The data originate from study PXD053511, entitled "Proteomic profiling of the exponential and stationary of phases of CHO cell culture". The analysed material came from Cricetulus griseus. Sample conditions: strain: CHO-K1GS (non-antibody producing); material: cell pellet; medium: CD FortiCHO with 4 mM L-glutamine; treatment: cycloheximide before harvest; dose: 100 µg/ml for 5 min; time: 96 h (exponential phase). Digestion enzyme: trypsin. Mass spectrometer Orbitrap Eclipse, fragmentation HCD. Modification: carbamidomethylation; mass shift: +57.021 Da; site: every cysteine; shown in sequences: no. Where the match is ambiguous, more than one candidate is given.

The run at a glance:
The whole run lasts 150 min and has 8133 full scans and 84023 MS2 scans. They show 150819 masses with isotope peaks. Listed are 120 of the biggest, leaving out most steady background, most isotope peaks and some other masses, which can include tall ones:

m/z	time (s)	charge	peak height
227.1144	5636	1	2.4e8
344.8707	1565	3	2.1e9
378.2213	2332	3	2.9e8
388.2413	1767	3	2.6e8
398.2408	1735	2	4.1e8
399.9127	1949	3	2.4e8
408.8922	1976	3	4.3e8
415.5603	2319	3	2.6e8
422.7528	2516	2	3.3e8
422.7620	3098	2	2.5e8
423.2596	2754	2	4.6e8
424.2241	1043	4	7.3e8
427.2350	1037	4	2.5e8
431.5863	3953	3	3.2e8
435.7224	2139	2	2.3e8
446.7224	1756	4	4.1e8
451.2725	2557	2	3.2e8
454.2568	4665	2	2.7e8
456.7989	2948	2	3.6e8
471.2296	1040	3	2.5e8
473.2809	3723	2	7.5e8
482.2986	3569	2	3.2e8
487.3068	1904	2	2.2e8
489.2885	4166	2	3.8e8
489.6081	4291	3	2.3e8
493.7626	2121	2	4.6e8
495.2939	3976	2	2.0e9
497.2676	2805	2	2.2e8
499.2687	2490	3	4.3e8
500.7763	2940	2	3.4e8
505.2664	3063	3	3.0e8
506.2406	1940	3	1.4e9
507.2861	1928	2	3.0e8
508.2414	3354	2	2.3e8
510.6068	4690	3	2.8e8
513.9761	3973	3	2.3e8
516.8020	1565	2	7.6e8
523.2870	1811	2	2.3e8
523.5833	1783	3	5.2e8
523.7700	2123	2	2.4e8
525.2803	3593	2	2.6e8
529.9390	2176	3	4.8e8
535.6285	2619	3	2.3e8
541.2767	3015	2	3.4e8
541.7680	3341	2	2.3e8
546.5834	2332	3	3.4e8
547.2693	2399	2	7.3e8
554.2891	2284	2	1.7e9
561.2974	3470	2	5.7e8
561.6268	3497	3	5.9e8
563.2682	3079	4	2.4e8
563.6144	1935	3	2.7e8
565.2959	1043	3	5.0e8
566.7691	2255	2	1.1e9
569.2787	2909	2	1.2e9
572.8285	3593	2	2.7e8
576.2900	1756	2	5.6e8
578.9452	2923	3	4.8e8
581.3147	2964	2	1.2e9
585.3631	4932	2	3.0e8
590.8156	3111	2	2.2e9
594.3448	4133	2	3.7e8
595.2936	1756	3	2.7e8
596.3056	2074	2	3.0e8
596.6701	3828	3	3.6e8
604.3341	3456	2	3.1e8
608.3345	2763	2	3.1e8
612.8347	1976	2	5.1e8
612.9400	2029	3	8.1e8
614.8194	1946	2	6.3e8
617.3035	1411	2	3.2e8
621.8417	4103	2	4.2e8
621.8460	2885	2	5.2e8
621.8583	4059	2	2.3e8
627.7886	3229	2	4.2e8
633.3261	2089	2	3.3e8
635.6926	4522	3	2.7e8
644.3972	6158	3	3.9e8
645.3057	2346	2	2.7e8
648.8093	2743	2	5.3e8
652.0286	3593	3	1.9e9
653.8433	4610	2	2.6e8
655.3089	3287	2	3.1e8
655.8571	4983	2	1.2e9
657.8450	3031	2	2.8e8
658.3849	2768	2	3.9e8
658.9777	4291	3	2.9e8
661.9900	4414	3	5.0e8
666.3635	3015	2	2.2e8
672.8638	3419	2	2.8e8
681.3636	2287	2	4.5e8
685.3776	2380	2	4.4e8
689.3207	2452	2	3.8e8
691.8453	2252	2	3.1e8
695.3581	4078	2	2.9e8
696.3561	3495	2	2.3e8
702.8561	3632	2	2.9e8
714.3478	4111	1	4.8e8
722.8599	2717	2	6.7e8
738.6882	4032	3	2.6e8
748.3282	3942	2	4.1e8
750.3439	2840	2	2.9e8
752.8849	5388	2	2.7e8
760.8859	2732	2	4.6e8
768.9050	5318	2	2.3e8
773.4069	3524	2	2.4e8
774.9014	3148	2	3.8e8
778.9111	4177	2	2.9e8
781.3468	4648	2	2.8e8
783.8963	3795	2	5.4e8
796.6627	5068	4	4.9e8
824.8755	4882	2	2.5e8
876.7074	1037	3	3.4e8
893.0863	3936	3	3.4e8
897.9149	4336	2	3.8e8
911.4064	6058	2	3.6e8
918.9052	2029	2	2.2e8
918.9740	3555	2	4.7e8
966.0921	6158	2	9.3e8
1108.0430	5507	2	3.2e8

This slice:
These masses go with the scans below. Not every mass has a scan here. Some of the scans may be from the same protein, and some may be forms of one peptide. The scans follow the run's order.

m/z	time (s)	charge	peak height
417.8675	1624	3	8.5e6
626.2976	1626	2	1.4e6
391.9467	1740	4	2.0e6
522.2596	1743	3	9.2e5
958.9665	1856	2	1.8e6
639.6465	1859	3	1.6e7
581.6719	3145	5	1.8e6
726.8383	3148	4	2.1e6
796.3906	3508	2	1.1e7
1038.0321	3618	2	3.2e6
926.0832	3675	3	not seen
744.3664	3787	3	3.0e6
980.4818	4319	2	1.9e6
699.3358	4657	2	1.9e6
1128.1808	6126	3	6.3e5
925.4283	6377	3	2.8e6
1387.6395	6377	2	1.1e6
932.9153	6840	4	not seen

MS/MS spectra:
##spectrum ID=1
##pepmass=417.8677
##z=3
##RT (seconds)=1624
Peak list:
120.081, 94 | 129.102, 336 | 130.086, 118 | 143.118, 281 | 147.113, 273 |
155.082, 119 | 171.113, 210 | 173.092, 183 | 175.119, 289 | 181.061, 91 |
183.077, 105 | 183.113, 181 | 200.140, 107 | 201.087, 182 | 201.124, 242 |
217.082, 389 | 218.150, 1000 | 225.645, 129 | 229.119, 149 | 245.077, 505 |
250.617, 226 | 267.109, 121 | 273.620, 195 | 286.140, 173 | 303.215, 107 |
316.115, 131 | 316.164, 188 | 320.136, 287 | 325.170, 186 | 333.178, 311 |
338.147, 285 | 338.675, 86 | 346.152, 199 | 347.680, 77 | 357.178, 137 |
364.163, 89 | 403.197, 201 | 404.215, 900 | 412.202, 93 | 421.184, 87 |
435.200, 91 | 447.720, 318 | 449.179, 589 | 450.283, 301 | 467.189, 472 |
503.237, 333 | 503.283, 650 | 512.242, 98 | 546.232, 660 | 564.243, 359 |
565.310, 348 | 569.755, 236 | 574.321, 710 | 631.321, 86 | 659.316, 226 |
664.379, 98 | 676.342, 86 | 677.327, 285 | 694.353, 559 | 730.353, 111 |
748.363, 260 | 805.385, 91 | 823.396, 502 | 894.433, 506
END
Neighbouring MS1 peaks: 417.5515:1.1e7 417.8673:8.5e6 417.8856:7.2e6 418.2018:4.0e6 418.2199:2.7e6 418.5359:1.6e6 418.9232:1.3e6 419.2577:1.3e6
Peaks accounted for: 175.119 -> y1 +R, 303.215 -> y2 +K, 450.283 -> y3 +F, 225.645 -> y3²⁺, 565.310 -> y4 +D, 694.353 -> y5 +E, 347.680 -> y5²⁺, 823.396 -> y6 +E, 412.202 -> y6²⁺, 894.433 -> y7 +A, 447.720 -> y7²⁺, 512.242 -> y8²⁺ +E, 569.755 -> y9²⁺ +D, 229.119 -> b2 +LD, 676.342 -> y5-H2O, 677.327 -> y5-NH3, 338.675 -> y5-H2O²⁺, 805.385 -> y6-H2O, 403.197 -> y6-H2O²⁺, 503.237 -> y8-H2O²⁺, 201.124 -> a2, 316.115 -> internal DEA, 120.081 -> imm F
Candidate sequences:
1. LDEAEEDFKR, probability 99%
Likely interfering peptide: EAHEPLAVADAK (3+, m/z 417.55): 147.113 -> y1, 201.087 -> b2, 218.150 -> y2, 333.178 -> y3, 338.147 -> b3, 404.215 -> y4, 467.189 -> b4, 503.283 -> y5, 564.243 -> b5, 574.321 -> y6, 748.363 -> b7

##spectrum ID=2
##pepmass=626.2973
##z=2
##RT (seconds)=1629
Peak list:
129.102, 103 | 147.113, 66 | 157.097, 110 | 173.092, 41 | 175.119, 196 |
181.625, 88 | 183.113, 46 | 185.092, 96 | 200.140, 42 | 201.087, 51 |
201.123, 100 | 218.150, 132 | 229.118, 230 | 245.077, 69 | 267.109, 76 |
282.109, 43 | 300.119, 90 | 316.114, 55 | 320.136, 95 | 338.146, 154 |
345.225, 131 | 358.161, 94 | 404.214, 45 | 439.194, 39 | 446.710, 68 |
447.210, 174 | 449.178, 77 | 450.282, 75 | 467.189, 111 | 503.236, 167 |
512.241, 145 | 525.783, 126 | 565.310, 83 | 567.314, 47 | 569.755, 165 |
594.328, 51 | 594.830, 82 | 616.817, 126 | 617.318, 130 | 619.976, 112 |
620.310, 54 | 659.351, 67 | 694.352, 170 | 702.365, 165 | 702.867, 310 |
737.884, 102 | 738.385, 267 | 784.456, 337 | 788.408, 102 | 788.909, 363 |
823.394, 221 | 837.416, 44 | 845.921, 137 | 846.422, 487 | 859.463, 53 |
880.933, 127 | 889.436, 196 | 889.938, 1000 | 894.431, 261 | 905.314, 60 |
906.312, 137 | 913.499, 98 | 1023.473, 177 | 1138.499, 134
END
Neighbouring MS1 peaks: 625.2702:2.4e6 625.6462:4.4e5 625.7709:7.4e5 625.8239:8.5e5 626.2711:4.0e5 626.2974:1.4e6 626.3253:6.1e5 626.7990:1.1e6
The same neutral mass as scan 1, at another charge and at about the same time. Shared peaks include scan 1's y1, y3, y4, y5, y6, y7, y8²⁺ and y9²⁺.
Peaks accounted for: 175.119 -> y1 +R, 450.282 -> y3 +FK, 565.310 -> y4 +D, 694.352 -> y5 +E, 823.394 -> y6 +E, 894.431 -> y7 +A, 1023.473 -> y8 +E, 512.241 -> y8²⁺, 1138.499 -> y9 +D, 569.755 -> y9²⁺, 229.118 -> b2 +LD, 358.161 -> b3 +E, 503.236 -> y8-H2O²⁺, 201.123 -> a2, 316.114 -> internal DEA
Candidate sequences:
1. LDEAEEDFKR, probability 99%
Likely interfering peptide: EAHEPLAVADAK (2+, m/z 625.82): 147.113 -> y1, 201.087 -> b2, 218.150 -> y2, 338.146 -> b3, 404.214 -> y4, 467.189 -> b4, 784.456 -> y8, 913.499 -> y9

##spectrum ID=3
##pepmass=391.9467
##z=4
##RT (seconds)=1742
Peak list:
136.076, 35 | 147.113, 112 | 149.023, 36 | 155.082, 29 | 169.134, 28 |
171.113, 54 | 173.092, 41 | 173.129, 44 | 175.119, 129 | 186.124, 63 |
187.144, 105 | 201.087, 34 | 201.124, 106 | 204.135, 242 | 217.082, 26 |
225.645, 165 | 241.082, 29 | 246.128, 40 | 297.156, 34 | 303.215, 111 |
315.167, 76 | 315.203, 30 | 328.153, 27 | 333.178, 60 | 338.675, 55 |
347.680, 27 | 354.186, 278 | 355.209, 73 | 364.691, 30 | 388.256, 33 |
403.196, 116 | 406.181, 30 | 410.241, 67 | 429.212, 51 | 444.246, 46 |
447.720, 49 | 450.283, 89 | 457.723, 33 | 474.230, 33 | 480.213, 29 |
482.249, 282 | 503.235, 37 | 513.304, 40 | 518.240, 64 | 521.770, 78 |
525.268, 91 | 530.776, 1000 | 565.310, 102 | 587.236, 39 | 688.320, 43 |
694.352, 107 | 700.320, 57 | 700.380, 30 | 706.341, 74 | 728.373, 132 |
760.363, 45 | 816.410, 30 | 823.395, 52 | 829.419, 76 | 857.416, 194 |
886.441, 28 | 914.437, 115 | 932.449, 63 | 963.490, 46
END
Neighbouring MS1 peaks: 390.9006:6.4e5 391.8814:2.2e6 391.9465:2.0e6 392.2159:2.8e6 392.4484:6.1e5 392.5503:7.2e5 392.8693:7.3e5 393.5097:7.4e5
Compared with scan 1, this peptide measures about 313.18 Da heavier. The peaks in common include scan 1's y2, y3, y3²⁺, y4, y5, y5²⁺, y6 and y7²⁺.
Peaks accounted for: 175.119 -> y1 +R, 303.215 -> y2 +K, 450.283 -> y3 +F, 225.645 -> y3²⁺, 565.310 -> y4 +D, 694.352 -> y5 +E, 347.680 -> y5²⁺, 823.395 -> y6 +E, 447.720 -> y7²⁺ +A, 338.675 -> y5-H2O²⁺, 403.196 -> y6-H2O²⁺, 503.235 -> y8-H2O²⁺, 297.156 -> b3-NH3, 410.241 -> b4-NH3, 525.268 -> b5-NH3
Candidate sequences:
1. QGKLDEAEEDFKR, probability 99%

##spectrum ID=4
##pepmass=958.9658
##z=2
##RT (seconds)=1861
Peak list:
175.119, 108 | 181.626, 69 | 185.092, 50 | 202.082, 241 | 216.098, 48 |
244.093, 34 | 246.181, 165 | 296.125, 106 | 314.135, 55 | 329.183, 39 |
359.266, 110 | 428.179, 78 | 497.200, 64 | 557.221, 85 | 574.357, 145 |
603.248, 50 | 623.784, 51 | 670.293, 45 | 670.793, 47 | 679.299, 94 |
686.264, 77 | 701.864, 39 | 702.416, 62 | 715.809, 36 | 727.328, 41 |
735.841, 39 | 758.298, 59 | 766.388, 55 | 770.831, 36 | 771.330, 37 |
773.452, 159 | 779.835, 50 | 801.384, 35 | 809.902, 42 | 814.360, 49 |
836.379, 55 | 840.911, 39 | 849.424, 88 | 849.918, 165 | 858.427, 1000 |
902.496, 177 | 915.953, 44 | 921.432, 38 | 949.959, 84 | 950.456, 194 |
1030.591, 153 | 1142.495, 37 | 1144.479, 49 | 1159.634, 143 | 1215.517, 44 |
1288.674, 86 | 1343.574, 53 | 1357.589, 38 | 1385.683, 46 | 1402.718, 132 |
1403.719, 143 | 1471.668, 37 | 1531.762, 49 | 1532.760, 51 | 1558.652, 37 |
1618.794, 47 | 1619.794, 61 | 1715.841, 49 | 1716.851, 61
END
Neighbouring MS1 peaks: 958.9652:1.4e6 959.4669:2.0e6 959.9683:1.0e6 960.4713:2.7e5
Peaks accounted for: 246.181 -> y2 +VK, 359.266 -> y3 +L, 574.357 -> y5 +SQ, 702.416 -> y6 +Q, 773.452 -> y7 +A, 902.496 -> y8 +E, 1030.591 -> y9 +K, 1159.634 -> y10 +E, 1288.674 -> y11 +E, 1402.718 -> y12 +N, 701.864 -> y12²⁺, 1531.762 -> y13 +E, 766.388 -> y13²⁺, 1618.794 -> y14 +S, 809.902 -> y14²⁺, 1715.841 -> y15 +P, 858.427 -> y15²⁺, 202.082 -> b2 +SN, 758.298 -> b7, 1144.479 -> b10 +EKE, 1215.517 -> b11 +A, 1343.574 -> b12 +Q, 715.809 -> b13²⁺ +S, 1558.652 -> b14 +Q, 779.835 -> b14²⁺, 836.379 -> b15²⁺ +L, 1385.683 -> y12-NH3, 801.384 -> y14-NH3²⁺, 849.424 -> y15-H2O²⁺, 849.918 -> y15-NH3²⁺, 497.200 -> b5-H2O, 770.831 -> b14-H2O²⁺, 771.330 -> b14-NH3²⁺, 949.959 -> p-H2O²⁺, 950.456 -> p-NH3²⁺, 185.092 -> internal PS, 216.098 -> internal QS, 244.093 -> internal EN, 296.125 -> internal PSE-H2O, 314.135 -> internal PSE, 329.183 -> internal KEA, 428.179 -> internal NPSE, 557.221 -> internal PSENE, 686.264 -> internal PSENEE, 1403.719 -> y12+i, 1532.760 -> y13+i, 1619.794 -> y14+i, 1716.851 -> y15+i
Candidate sequences:
1. SNPSENEEKEAQSQLVK, probability 99%

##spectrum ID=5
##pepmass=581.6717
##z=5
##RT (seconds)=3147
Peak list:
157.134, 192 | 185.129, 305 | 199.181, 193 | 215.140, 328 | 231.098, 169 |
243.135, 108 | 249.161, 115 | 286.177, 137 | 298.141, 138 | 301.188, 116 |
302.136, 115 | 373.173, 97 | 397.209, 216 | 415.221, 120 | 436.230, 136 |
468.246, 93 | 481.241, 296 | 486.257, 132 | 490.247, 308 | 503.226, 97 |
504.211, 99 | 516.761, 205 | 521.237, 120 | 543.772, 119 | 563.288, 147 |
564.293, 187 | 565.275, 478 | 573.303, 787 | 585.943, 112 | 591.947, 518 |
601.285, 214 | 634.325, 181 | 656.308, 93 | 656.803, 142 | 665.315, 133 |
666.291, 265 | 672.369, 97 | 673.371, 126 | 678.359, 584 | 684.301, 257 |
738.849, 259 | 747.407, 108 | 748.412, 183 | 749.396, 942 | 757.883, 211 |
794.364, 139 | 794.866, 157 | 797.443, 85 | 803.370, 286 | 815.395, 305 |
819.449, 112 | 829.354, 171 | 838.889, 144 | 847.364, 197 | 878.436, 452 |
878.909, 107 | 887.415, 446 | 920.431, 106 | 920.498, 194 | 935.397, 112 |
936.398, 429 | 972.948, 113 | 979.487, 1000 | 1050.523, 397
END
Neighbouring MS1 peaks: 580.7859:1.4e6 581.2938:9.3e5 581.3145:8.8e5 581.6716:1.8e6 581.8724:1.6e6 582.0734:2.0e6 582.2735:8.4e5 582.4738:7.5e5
Peaks accounted for: 797.443 -> y6, 543.772 -> y9²⁺ +SSD, 601.285 -> y10²⁺ +D, 665.315 -> y11²⁺ +Q, 738.849 -> y12²⁺ +F, 803.370 -> y13²⁺ +E, 838.889 -> y14²⁺ +A, 887.415 -> y15²⁺ +P, 591.947 -> y15³⁺, 972.948 -> y17²⁺ +GN, 521.237 -> b5, 684.301 -> b6 +Y, 847.364 -> b7 +Y, 656.308 -> y11-H2O²⁺, 656.803 -> y11-NH3²⁺, 794.364 -> y13-H2O²⁺, 878.909 -> y15-NH3²⁺, 503.226 -> b5-H2O, 504.211 -> b5-NH3, 666.291 -> b6-H2O, 829.354 -> b7-H2O, 298.141 -> internal PAE, 794.866 -> y13-H2O²⁺+i
Candidate sequences:
1. QATYGYYLGNPAEFQDSSDHHTFKK, probability 99%
Likely interfering peptide: IATEAIENFR (2+, m/z 582.31): 185.129 -> b2, 286.177 -> b3, 415.221 -> b4, 436.230 -> y3, 486.257 -> b5, 565.275 -> y4, 678.359 -> y5, 749.396 -> y6, 878.436 -> y7, 979.487 -> y8, 1050.523 -> y9

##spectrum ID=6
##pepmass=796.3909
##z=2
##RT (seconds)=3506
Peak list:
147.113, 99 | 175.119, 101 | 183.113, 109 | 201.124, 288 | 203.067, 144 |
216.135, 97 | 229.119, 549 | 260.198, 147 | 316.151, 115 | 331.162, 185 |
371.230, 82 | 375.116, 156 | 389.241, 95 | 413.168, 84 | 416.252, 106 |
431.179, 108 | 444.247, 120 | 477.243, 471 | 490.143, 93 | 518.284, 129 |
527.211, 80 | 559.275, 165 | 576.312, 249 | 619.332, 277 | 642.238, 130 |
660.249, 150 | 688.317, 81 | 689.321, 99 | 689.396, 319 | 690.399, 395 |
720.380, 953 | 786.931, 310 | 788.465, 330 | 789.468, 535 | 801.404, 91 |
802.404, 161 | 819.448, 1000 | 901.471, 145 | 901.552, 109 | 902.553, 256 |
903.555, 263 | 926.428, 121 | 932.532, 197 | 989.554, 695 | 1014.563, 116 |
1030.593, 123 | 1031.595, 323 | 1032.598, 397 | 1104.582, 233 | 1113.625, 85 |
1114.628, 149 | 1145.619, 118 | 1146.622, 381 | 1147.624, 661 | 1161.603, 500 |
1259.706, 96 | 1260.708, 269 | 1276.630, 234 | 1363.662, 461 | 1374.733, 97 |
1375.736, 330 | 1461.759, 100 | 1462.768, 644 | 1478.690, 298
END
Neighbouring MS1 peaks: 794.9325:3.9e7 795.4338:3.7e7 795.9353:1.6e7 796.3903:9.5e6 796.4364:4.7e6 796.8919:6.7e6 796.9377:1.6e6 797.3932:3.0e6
Peaks accounted for: 147.113 -> y1 +K, 260.198 -> y2 +L, 389.241 -> y3 +E, 518.284 -> y4 +E, 619.332 -> y5 +T, 720.380 -> y6 +T, 819.448 -> y7 +V, 932.532 -> y8 +L, 989.554 -> y9 +G, 1104.582 -> y10 +D, 1161.603 -> y11 +G, 1276.630 -> y12 +D, 1363.662 -> y13 +S, 1478.690 -> y14 +D, 229.119 -> b2 +ID, 316.151 -> b3 +S, 431.179 -> b4 +D, 660.249 -> b7 +GDG, 371.230 -> y3-H2O, 413.168 -> b4-H2O, 642.238 -> b7-H2O, 201.124 -> a2, 203.067 -> internal DS, 375.116 -> internal DSDG
Candidate sequences:
1. IDSDGDGLVTTEELK, probability 99%
Likely interfering peptide: KSDIDEIVLVGGSTR (2+, m/z 794.93): 175.119 -> y1, 216.135 -> b2, 331.162 -> b3, 444.247 -> b4, 477.243 -> y5, 559.275 -> b5, 576.312 -> y6, 688.317 -> b6, 689.396 -> y7, 788.465 -> y8, 801.404 -> b7, 901.552 -> y9, 1030.593 -> y10, 1145.619 -> y11

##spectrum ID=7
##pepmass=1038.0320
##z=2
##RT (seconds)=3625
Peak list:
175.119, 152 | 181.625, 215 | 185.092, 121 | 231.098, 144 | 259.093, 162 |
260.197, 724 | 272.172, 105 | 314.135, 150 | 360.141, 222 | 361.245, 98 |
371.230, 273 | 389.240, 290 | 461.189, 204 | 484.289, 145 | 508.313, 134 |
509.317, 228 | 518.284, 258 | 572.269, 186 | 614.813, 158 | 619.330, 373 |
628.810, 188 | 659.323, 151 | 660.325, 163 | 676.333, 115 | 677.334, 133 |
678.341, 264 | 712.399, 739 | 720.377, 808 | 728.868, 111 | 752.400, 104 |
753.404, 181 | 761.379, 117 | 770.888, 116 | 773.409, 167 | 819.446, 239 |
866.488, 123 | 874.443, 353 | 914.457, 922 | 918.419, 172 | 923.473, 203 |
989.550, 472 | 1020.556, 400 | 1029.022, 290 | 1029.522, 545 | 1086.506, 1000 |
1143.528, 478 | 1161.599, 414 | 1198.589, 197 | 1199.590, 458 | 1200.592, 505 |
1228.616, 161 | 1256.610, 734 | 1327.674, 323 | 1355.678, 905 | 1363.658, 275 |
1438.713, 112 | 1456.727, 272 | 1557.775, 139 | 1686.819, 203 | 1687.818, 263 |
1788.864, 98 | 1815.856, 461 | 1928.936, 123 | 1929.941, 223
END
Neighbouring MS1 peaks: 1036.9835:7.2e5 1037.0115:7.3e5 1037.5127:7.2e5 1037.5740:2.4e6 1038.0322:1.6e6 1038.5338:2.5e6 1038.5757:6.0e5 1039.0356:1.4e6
Against scan 6, this peptide measures about 483.28 Da heavier. Shared peaks include scan 6's y3, y4, y5, y6, y7, y9, y11 and y13. Moved by the same mass: that scan's b2 to 712.399 (b6 here), b4 to 914.457 (b8 here), b7 to 1143.528 (b11 here).
Peaks accounted for: 260.197 -> y2 +LK, 389.240 -> y3 +E, 518.284 -> y4 +E, 619.330 -> y5 +T, 720.377 -> y6 +T, 819.446 -> y7 +V, 989.550 -> y9 +GL, 1161.599 -> y11 +GD, 1363.658 -> y13 +SD, 874.443 -> y16²⁺ +RID, 484.289 -> b4, 712.399 -> b6 +ID, 914.457 -> b8 +SD, 1086.506 -> b10 +GD, 1143.528 -> b11 +G, 572.269 -> b11²⁺, 1256.610 -> b12 +L, 628.810 -> b12²⁺, 1355.678 -> b13 +V, 678.341 -> b13²⁺, 1456.727 -> b14 +T, 728.868 -> b14²⁺, 1557.775 -> b15 +T, 1686.819 -> b16 +E, 1815.856 -> b17 +E, 1928.936 -> b18 +L, 371.230 -> y3-H2O, 1438.713 -> b14-H2O, 1228.616 -> a12, 1029.022 -> p-H2O²⁺, 1029.522 -> p-NH3²⁺, 231.098 -> internal TE, 259.093 -> internal EE, 360.141 -> internal TEE, 461.189 -> internal TTEE, 1687.818 -> b16+i, 1929.941 -> b18+i
Candidate sequences:
1. IVDRIDSDGDGLVTTEELK, probability 99%

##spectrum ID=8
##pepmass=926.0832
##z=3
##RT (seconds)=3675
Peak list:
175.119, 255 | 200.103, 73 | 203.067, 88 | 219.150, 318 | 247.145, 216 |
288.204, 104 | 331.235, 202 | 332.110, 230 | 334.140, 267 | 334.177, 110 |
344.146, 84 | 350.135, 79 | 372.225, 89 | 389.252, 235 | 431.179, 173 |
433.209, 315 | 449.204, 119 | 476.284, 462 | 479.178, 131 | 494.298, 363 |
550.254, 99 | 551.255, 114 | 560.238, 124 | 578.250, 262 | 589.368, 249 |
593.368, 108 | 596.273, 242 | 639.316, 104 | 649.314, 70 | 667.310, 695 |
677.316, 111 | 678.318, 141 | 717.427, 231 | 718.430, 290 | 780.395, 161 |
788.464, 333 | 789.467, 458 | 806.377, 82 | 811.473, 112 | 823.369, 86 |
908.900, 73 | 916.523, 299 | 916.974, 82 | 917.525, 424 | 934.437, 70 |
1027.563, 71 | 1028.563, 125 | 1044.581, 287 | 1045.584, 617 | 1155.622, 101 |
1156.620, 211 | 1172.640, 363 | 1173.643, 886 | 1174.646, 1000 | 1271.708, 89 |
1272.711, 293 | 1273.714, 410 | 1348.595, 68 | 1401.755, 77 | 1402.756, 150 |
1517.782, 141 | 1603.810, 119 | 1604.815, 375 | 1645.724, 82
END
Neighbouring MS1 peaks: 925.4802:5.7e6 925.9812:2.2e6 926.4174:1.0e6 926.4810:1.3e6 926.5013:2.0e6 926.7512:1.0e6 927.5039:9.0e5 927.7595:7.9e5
Peaks accounted for: 1348.595 -> y11, 1645.724 -> y14 +PAE, 823.369 -> y14²⁺, 908.900 -> y16²⁺ +GN, 200.103 -> b2 +QA
Candidate sequences:
1. QATYGYYLGNPAEFQDSSDHHTFK, probability 60%
2. something unlisted, probability 40%
Likely interfering peptide: VFSDEVQQQAQLSTIR (2+, m/z 924.98): 175.119 -> y1, 247.145 -> b2, 288.204 -> y2, 334.177 -> b3, 389.252 -> y3, 449.204 -> b4, 476.284 -> y4, 578.250 -> b5, 589.368 -> y5, 677.316 -> b6, 717.427 -> y6, 788.464 -> y7, 916.523 -> y8, 1044.581 -> y9, 1172.640 -> y10, 1271.708 -> y11

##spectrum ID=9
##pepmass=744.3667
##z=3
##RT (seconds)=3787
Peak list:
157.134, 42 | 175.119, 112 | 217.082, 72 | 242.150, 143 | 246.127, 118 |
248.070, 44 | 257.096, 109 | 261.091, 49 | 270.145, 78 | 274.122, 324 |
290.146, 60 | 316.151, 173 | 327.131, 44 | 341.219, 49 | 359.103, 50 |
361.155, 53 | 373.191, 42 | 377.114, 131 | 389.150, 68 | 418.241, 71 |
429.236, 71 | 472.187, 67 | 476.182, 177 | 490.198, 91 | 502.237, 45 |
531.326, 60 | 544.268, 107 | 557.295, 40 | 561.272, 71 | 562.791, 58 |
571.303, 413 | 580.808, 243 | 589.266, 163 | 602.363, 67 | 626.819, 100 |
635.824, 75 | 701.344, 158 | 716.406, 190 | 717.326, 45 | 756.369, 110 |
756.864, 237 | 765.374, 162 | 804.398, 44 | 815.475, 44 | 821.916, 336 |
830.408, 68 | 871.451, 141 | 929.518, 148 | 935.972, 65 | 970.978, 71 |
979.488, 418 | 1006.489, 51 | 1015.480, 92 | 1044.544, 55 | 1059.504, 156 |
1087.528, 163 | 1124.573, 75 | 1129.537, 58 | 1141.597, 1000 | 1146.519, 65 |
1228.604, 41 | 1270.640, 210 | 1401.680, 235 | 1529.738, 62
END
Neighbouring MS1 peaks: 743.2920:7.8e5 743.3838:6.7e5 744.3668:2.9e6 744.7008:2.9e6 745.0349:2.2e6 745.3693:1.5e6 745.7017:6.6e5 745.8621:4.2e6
Peaks accounted for: 175.119 -> y1 +R, 290.146 -> y2 +D, 418.241 -> y3 +K, 531.326 -> y4 +L, 602.363 -> y5 +A, 716.406 -> y6 +N, 815.475 -> y7 +V, 929.518 -> y8 +N, 1044.544 -> y9 +D, 1141.597 -> y10 +P, 571.303 -> y10²⁺, 1270.640 -> y11 +E, 635.824 -> y11²⁺, 1401.680 -> y12 +M, 701.344 -> y12²⁺, 1529.738 -> y13 +Q, 765.374 -> y13²⁺, 821.916 -> y14²⁺ +L, 871.451 -> y15²⁺ +V, 935.972 -> y16²⁺ +E, 979.488 -> y17²⁺ +S, 1059.504 -> y18²⁺ +C, 274.122 -> b2 +IC, 361.155 -> b3 +S, 490.198 -> b4 +E, 589.266 -> b5 +V, 830.408 -> b7 +LQ, 1124.573 -> y10-NH3, 562.791 -> y10-NH3²⁺, 626.819 -> y11-H2O²⁺, 756.369 -> y13-H2O²⁺, 756.864 -> y13-NH3²⁺, 970.978 -> y17-NH3²⁺, 472.187 -> b4-H2O, 246.127 -> a2, 561.272 -> a5, 217.082 -> internal SE, 242.150 -> internal LQ, 248.070 -> internal CS, 261.091 -> internal ME, 316.151 -> internal SEV, 327.131 -> internal PDN, 341.219 -> internal VLQ, 359.103 -> internal CSE-H2O, 373.191 -> internal LQM, 377.114 -> internal CSE, 389.150 -> internal QME, 429.236 -> internal SEVL, 476.182 -> internal CSEV, 502.237 -> internal LQME
Candidate sequences:
1. ICSEVLQMEPDNVNALKDR, probability 99%

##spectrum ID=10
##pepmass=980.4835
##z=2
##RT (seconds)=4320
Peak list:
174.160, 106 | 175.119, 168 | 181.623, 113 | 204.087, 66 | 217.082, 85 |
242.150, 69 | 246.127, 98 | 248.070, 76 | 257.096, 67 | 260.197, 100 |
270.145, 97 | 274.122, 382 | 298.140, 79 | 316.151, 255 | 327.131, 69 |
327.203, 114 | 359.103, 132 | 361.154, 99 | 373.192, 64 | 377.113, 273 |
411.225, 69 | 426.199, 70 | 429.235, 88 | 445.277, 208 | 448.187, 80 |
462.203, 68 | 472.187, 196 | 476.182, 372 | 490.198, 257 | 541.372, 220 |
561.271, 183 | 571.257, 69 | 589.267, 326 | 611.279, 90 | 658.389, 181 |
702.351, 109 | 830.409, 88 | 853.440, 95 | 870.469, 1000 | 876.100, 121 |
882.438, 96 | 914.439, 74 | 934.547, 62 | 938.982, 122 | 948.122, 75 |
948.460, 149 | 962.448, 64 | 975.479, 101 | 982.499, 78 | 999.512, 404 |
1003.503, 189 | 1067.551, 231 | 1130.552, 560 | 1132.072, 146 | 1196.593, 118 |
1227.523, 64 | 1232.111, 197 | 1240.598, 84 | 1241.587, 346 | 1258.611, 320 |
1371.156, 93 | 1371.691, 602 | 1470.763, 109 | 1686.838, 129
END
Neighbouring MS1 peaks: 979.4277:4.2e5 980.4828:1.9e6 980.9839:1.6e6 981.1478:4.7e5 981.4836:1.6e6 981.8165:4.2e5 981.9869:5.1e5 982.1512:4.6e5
Relative to scan 9, this peptide measures about 271.13 Da lighter. Recurring here: scan 9's b2, b3, b4, b5 and b7. Shifted by that mass: scan 9's y4 to 260.197 (y2 here), y6 to 445.277 (y4 here), y8 to 658.389 (y6 here), y10 to 870.469 (y8 here), y11 to 999.512 (y9 here).
Peaks accounted for: 260.197 -> y2 +LK, 445.277 -> y4 +NA, 658.389 -> y6 +NV, 870.469 -> y8 +PD, 999.512 -> y9 +E, 1130.552 -> y10 +M, 1258.611 -> y11 +Q, 1371.691 -> y12 +L, 1470.763 -> y13 +V, 1686.838 -> y15 +SE, 274.122 -> b2 +IC, 361.154 -> b3 +S, 490.198 -> b4 +E, 589.267 -> b5 +V, 702.351 -> b6 +L, 830.409 -> b7 +Q, 853.440 -> y8-NH3, 1240.598 -> y11-H2O, 1241.587 -> y11-NH3, 472.187 -> b4-H2O, 571.257 -> b5-H2O, 246.127 -> a2, 462.203 -> a4, 561.271 -> a5, 217.082 -> internal SE, 242.150 -> internal LQ, 248.070 -> internal CS, 298.140 -> internal SEV-H2O, 316.151 -> internal SEV, 327.131 -> internal PDN, 359.103 -> internal CSE-H2O, 373.192 -> internal LQM, 377.113 -> internal CSE, 426.199 -> internal PDNV, 429.235 -> internal SEVL, 476.182 -> internal CSEV, 611.279 -> internal PDNVNA
Candidate sequences:
1. ICSEVLQMEPDNVNALK, probability 99%

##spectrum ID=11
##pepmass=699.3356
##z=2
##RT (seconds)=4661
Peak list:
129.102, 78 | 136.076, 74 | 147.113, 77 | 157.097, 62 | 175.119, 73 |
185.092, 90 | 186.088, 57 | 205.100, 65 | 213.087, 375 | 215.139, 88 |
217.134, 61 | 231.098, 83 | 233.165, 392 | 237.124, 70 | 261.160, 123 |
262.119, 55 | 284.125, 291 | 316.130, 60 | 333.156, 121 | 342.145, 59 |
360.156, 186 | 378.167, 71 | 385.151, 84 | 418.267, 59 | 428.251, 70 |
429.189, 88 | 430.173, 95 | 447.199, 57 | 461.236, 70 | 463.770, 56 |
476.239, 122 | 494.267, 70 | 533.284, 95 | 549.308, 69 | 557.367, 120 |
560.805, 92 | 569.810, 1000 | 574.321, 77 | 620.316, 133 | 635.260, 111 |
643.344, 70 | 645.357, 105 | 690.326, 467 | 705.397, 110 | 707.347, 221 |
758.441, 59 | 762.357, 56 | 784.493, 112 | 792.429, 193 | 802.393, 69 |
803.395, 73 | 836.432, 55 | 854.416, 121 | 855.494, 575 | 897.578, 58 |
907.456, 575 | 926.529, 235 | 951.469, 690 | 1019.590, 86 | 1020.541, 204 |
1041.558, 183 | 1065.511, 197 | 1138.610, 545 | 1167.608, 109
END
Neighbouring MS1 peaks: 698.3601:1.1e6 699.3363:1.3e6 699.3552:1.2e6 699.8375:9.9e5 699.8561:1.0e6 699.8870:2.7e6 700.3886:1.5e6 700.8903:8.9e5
Peaks accounted for: 175.119 -> y1 +R, 533.284 -> y5, 620.316 -> y6 +S, 707.347 -> y7 +S, 854.416 -> y8 +F, 951.469 -> y9 +P, 476.239 -> y9²⁺, 1065.511 -> y10 +N, 186.088 -> b2 +QG, 333.156 -> b3 +F, 447.199 -> b4 +N, 316.130 -> b3-NH3, 429.189 -> b4-H2O, 430.173 -> b4-NH3, 690.326 -> p-H2O²⁺
Candidate sequences:
1. QGFNPFSSGGPFR, probability 99%

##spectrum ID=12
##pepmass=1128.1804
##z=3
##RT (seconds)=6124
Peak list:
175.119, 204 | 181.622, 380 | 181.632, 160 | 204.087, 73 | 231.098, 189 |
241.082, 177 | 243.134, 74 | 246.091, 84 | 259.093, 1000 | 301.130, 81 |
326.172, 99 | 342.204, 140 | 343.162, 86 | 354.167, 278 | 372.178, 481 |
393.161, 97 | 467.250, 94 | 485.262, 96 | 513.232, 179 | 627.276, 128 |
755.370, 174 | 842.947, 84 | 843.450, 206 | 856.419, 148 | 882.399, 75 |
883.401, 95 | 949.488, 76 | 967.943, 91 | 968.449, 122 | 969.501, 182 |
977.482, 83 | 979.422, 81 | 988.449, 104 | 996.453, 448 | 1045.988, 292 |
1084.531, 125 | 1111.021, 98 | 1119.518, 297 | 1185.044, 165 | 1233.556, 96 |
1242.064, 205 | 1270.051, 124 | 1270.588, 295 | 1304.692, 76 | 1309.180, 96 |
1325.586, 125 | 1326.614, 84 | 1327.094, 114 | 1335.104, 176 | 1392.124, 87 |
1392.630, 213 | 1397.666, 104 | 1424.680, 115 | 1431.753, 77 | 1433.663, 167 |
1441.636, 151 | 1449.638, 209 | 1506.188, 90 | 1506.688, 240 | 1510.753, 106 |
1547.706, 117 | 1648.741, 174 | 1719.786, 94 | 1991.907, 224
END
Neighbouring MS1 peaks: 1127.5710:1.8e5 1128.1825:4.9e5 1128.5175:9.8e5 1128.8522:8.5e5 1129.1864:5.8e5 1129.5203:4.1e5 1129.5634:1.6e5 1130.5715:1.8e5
Peaks accounted for: 513.232 -> y4, 627.276 -> y5 +N, 755.370 -> y6 +K, 856.419 -> y7 +T, 969.501 -> y8 +L, 1084.531 -> y9 +D, 1270.588 -> y11 +GE, 1433.663 -> y12 +Y, 1547.706 -> y13 +N, 1648.741 -> y14 +T, 1719.786 -> y15 +A, 967.943 -> y17²⁺ +SQ, 1991.907 -> y18 +G, 996.453 -> y18²⁺, 1045.988 -> y19²⁺ +V, 1119.518 -> y20²⁺ +F, 1185.044 -> y21²⁺ +M, 1242.064 -> y22²⁺ +N, 1335.104 -> y23²⁺ +W, 1392.124 -> y24²⁺ +N, 1449.638 -> y25²⁺ +D, 1506.188 -> y26²⁺ +L, 259.093 -> b2 +EE, 372.178 -> b3 +I, 485.262 -> b4 +L, 243.134 -> y2-H2O, 1233.556 -> y22-NH3²⁺, 241.082 -> b2-H2O, 354.167 -> b3-H2O, 467.250 -> b4-H2O, 882.399 -> b7-H2O, 231.098 -> a2, 246.091 -> internal NM, 301.130 -> internal NW, 342.204 -> internal ILD, 343.162 -> internal LDN, 393.161 -> internal NMF, 968.449 -> y17²⁺+i, 1392.630 -> y24²⁺+i, 1506.688 -> y26²⁺+i
Candidate sequences:
1. EEILDNWNMFVGSQATNYGEDLTKNHDEL, probability 99%

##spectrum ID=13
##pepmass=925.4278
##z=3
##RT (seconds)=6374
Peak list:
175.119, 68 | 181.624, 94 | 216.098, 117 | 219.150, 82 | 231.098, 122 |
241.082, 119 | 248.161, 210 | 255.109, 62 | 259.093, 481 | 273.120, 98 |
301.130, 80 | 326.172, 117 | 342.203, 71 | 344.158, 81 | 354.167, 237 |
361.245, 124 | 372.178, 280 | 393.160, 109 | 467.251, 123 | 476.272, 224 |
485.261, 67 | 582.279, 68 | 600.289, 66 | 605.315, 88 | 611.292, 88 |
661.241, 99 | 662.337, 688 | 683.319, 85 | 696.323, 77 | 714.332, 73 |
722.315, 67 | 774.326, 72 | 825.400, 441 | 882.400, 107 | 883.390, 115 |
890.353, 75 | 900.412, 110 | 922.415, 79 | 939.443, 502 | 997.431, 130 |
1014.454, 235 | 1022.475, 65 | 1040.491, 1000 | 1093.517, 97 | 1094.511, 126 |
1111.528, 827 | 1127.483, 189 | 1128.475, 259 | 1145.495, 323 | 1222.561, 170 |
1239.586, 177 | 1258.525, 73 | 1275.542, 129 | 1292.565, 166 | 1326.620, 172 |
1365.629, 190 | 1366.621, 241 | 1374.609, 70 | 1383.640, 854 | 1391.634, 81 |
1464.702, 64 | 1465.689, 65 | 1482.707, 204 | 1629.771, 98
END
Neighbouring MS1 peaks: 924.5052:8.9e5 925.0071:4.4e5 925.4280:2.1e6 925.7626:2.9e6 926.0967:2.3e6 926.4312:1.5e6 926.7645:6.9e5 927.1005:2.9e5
Compared with scan 12, the neutral mass is about 608.26 Da lighter. Shared peaks include that scan's b2, b3 and b4. Moved by the same mass: that scan's y7 to 248.161 (y2 here), y8 to 361.245 (y3 here), y9 to 476.272 (y4 here), y11 to 662.337 (y6 here), y12 to 825.400 (y7 here).
Peaks accounted for: 248.161 -> y2 +TK, 361.245 -> y3 +L, 476.272 -> y4 +D, 605.315 -> y5 +E, 662.337 -> y6 +G, 825.400 -> y7 +Y, 939.443 -> y8 +N, 1040.491 -> y9 +T, 1111.528 -> y10 +A, 1239.586 -> y11 +Q, 1326.620 -> y12 +S, 1383.640 -> y13 +G, 1482.707 -> y14 +V, 1629.771 -> y15 +F, 259.093 -> b2 +EE, 372.178 -> b3 +I, 485.261 -> b4 +L, 600.289 -> b5 +D, 714.332 -> b6 +N, 900.412 -> b7 +W, 1014.454 -> b8 +N, 1145.495 -> b9 +M, 1292.565 -> b10 +F, 1391.634 -> b11 +V, 922.415 -> y8-NH3, 1022.475 -> y9-H2O, 1093.517 -> y10-H2O, 1094.511 -> y10-NH3, 1222.561 -> y11-NH3, 611.292 -> y11-H2O²⁺, 1365.629 -> y13-H2O, 1366.621 -> y13-NH3, 683.319 -> y13-H2O²⁺, 1464.702 -> y14-H2O, 1465.689 -> y14-NH3, 241.082 -> b2-H2O, 354.167 -> b3-H2O, 467.251 -> b4-H2O, 582.279 -> b5-H2O, 696.323 -> b6-H2O, 882.400 -> b7-H2O, 883.390 -> b7-NH3, 997.431 -> b8-NH3, 1127.483 -> b9-H2O, 1128.475 -> b9-NH3, 1275.542 -> b10-NH3, 1374.609 -> b11-NH3, 231.098 -> a2, 216.098 -> internal SQ, 255.109 -> internal GSQ-H2O, 273.120 -> internal GSQ, 301.130 -> internal NW, 342.203 -> internal ILD, 344.158 -> internal GSQA, 393.160 -> internal NMF
Candidate sequences:
1. EEILDNWNMFVGSQATNYGEDLTK, probability 99%

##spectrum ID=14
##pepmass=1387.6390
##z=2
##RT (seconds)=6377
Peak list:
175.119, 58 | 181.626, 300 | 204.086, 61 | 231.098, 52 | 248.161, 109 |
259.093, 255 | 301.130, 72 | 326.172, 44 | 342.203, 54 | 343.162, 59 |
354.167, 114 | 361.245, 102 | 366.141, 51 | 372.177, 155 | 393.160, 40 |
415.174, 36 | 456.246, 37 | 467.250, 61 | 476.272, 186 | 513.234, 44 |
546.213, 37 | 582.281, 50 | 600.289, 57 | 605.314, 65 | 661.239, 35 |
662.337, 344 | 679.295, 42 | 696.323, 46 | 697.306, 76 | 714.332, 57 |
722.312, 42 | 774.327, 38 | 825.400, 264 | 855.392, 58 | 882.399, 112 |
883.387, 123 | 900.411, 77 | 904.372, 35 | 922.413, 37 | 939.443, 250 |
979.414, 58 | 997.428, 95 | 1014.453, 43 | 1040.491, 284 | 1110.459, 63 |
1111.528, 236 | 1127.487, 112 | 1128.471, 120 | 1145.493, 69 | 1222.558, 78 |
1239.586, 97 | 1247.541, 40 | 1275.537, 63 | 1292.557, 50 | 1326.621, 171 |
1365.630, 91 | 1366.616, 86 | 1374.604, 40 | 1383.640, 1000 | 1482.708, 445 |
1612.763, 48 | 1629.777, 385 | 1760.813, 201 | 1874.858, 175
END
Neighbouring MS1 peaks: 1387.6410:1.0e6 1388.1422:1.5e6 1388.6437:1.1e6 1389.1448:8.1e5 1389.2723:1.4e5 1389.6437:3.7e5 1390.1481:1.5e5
The same neutral mass as scan 13, in a different charge state and at about the same time. Shared peaks include that scan's y8, y9, y10, y11, y12, y13, y14 and y15.
Peaks accounted for: 248.161 -> y2 +TK, 361.245 -> y3 +L, 476.272 -> y4 +D, 605.314 -> y5 +E, 662.337 -> y6 +G, 825.400 -> y7 +Y, 939.443 -> y8 +N, 1040.491 -> y9 +T, 1111.528 -> y10 +A, 1239.586 -> y11 +Q, 1326.621 -> y12 +S, 1383.640 -> y13 +G, 1482.708 -> y14 +V, 1629.777 -> y15 +F, 1760.813 -> y16 +M, 1874.858 -> y17 +N, 259.093 -> b2 +EE, 372.177 -> b3 +I, 600.289 -> b5 +LD, 714.332 -> b6 +N, 900.411 -> b7 +W, 1014.453 -> b8 +N, 1145.493 -> b9 +M, 1292.557 -> b10 +F, 922.413 -> y8-NH3, 1222.558 -> y11-NH3, 1365.630 -> y13-H2O, 1366.616 -> y13-NH3, 1612.763 -> y15-NH3, 354.167 -> b3-H2O, 467.250 -> b4-H2O, 582.281 -> b5-H2O, 696.323 -> b6-H2O, 697.306 -> b6-NH3, 882.399 -> b7-H2O, 883.387 -> b7-NH3, 997.428 -> b8-NH3, 1127.487 -> b9-H2O, 1128.471 -> b9-NH3, 1275.537 -> b10-NH3, 1374.604 -> b11-NH3, 231.098 -> a2, 301.130 -> internal NW, 342.203 -> internal ILD, 343.162 -> internal LDN, 393.160 -> internal NMF, 415.174 -> internal NWN, 456.246 -> internal ILDN, 546.213 -> internal NWNM
Candidate sequences:
1. EEILDNWNMFVGSQATNYGEDLTK, probability 99%

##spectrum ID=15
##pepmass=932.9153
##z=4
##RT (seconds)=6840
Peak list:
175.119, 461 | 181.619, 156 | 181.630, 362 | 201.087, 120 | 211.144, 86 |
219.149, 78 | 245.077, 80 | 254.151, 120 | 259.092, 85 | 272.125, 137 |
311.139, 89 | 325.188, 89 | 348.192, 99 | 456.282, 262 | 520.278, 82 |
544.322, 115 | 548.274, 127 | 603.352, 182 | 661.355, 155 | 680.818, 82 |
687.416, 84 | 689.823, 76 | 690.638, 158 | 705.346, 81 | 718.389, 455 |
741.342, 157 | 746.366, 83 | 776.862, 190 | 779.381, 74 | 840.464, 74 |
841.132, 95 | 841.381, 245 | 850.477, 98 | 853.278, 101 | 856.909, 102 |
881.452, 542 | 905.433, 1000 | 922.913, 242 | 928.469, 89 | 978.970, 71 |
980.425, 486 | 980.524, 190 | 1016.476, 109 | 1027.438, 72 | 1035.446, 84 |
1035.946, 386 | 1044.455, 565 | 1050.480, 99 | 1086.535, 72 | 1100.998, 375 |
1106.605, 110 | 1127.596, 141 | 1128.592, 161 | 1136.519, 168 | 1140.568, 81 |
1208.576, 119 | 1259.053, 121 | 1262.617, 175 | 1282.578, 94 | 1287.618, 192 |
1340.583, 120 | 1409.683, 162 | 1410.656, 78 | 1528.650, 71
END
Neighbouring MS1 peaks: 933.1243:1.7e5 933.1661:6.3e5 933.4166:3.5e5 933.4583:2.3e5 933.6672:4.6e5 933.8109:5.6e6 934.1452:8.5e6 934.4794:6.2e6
Peaks accounted for: 175.119 -> y1 +R, 544.322 -> y4 +QQI, 1016.476 -> y8, 1282.578 -> y10 +EH, 741.342 -> y12²⁺ +AQ, 776.862 -> y13²⁺ +A, 841.381 -> y14²⁺ +E, 922.913 -> y15²⁺ +Y, 980.425 -> y16²⁺ +D, 1044.455 -> y17²⁺ +Q, 1100.998 -> y18²⁺ +I, 1136.519 -> y19²⁺ +A, 201.087 -> b2 +AE, 272.125 -> b3 +A, 548.274 -> b5 +YL, 661.355 -> b6 +I, 1050.480 -> b9 +EEM, 1528.650 -> b13, 1035.446 -> y17-H2O²⁺, 1035.946 -> y17-NH3²⁺, 520.278 -> a5, 348.192 -> internal AYL
Candidate sequences:
1. AEAYLIEEMYDEAIQDYEAAQEHNENDQQIR, probability 99%

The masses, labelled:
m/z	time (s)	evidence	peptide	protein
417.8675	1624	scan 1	LDEAEEDFKR	Dnajc3
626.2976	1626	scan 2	LDEAEEDFKR	Dnajc3
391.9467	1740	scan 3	QGKLDEAEEDFKR	Dnajc3
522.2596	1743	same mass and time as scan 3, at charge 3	QGKLDEAEEDFKR	Dnajc3
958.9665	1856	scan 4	SNPSENEEKEAQSQLVK	Dnajc3
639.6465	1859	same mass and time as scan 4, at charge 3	SNPSENEEKEAQSQLVK	Dnajc3
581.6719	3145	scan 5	QATYGYYLGNPAEFQDSSDHHTFKK	a variant or close relative of Rcn1
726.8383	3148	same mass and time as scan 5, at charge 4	QATYGYYLGNPAEFQDSSDHHTFKK	a variant or close relative of Rcn1
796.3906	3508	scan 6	IDSDGDGLVTTEELK	Rcn1
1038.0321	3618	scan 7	IVDRIDSDGDGLVTTEELK	Rcn1
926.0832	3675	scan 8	QATYGYYLGNPAEFQDSSDHHTFK (uncertain)	a variant or close relative of Rcn1, if the peptide is right
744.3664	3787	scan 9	ICSEVLQMEPDNVNALKDR	Dnajc3
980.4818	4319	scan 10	ICSEVLQMEPDNVNALK	Dnajc3
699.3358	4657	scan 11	QGFNPFSSGGPFR	Dnajc3
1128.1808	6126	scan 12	EEILDNWNMFVGSQATNYGEDLTKNHDEL	Rcn1
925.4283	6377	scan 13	EEILDNWNMFVGSQATNYGEDLTK	Rcn1
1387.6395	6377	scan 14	EEILDNWNMFVGSQATNYGEDLTK	Rcn1
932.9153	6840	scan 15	AEAYLIEEMYDEAIQDYEAAQEHNENDQQIR	Dnajc3

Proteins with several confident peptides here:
- Scans 1, 2, 3, 4, 9, 10, 11 and 15: 7 peptides of DnaJ homolog subfamily C member 3 (Dnajc3, A0A8C2MIN1). These scans cover residues 118-130, 134-150, 328-377 and 486-498 of its 504 residues.
- Scans 5, 6, 7, 12, 13 and 14: 5 peptides of Reticulocalbin-1 (Rcn1, A0A9J7JZG4) or of its close relatives. Scan 8 may belong here too.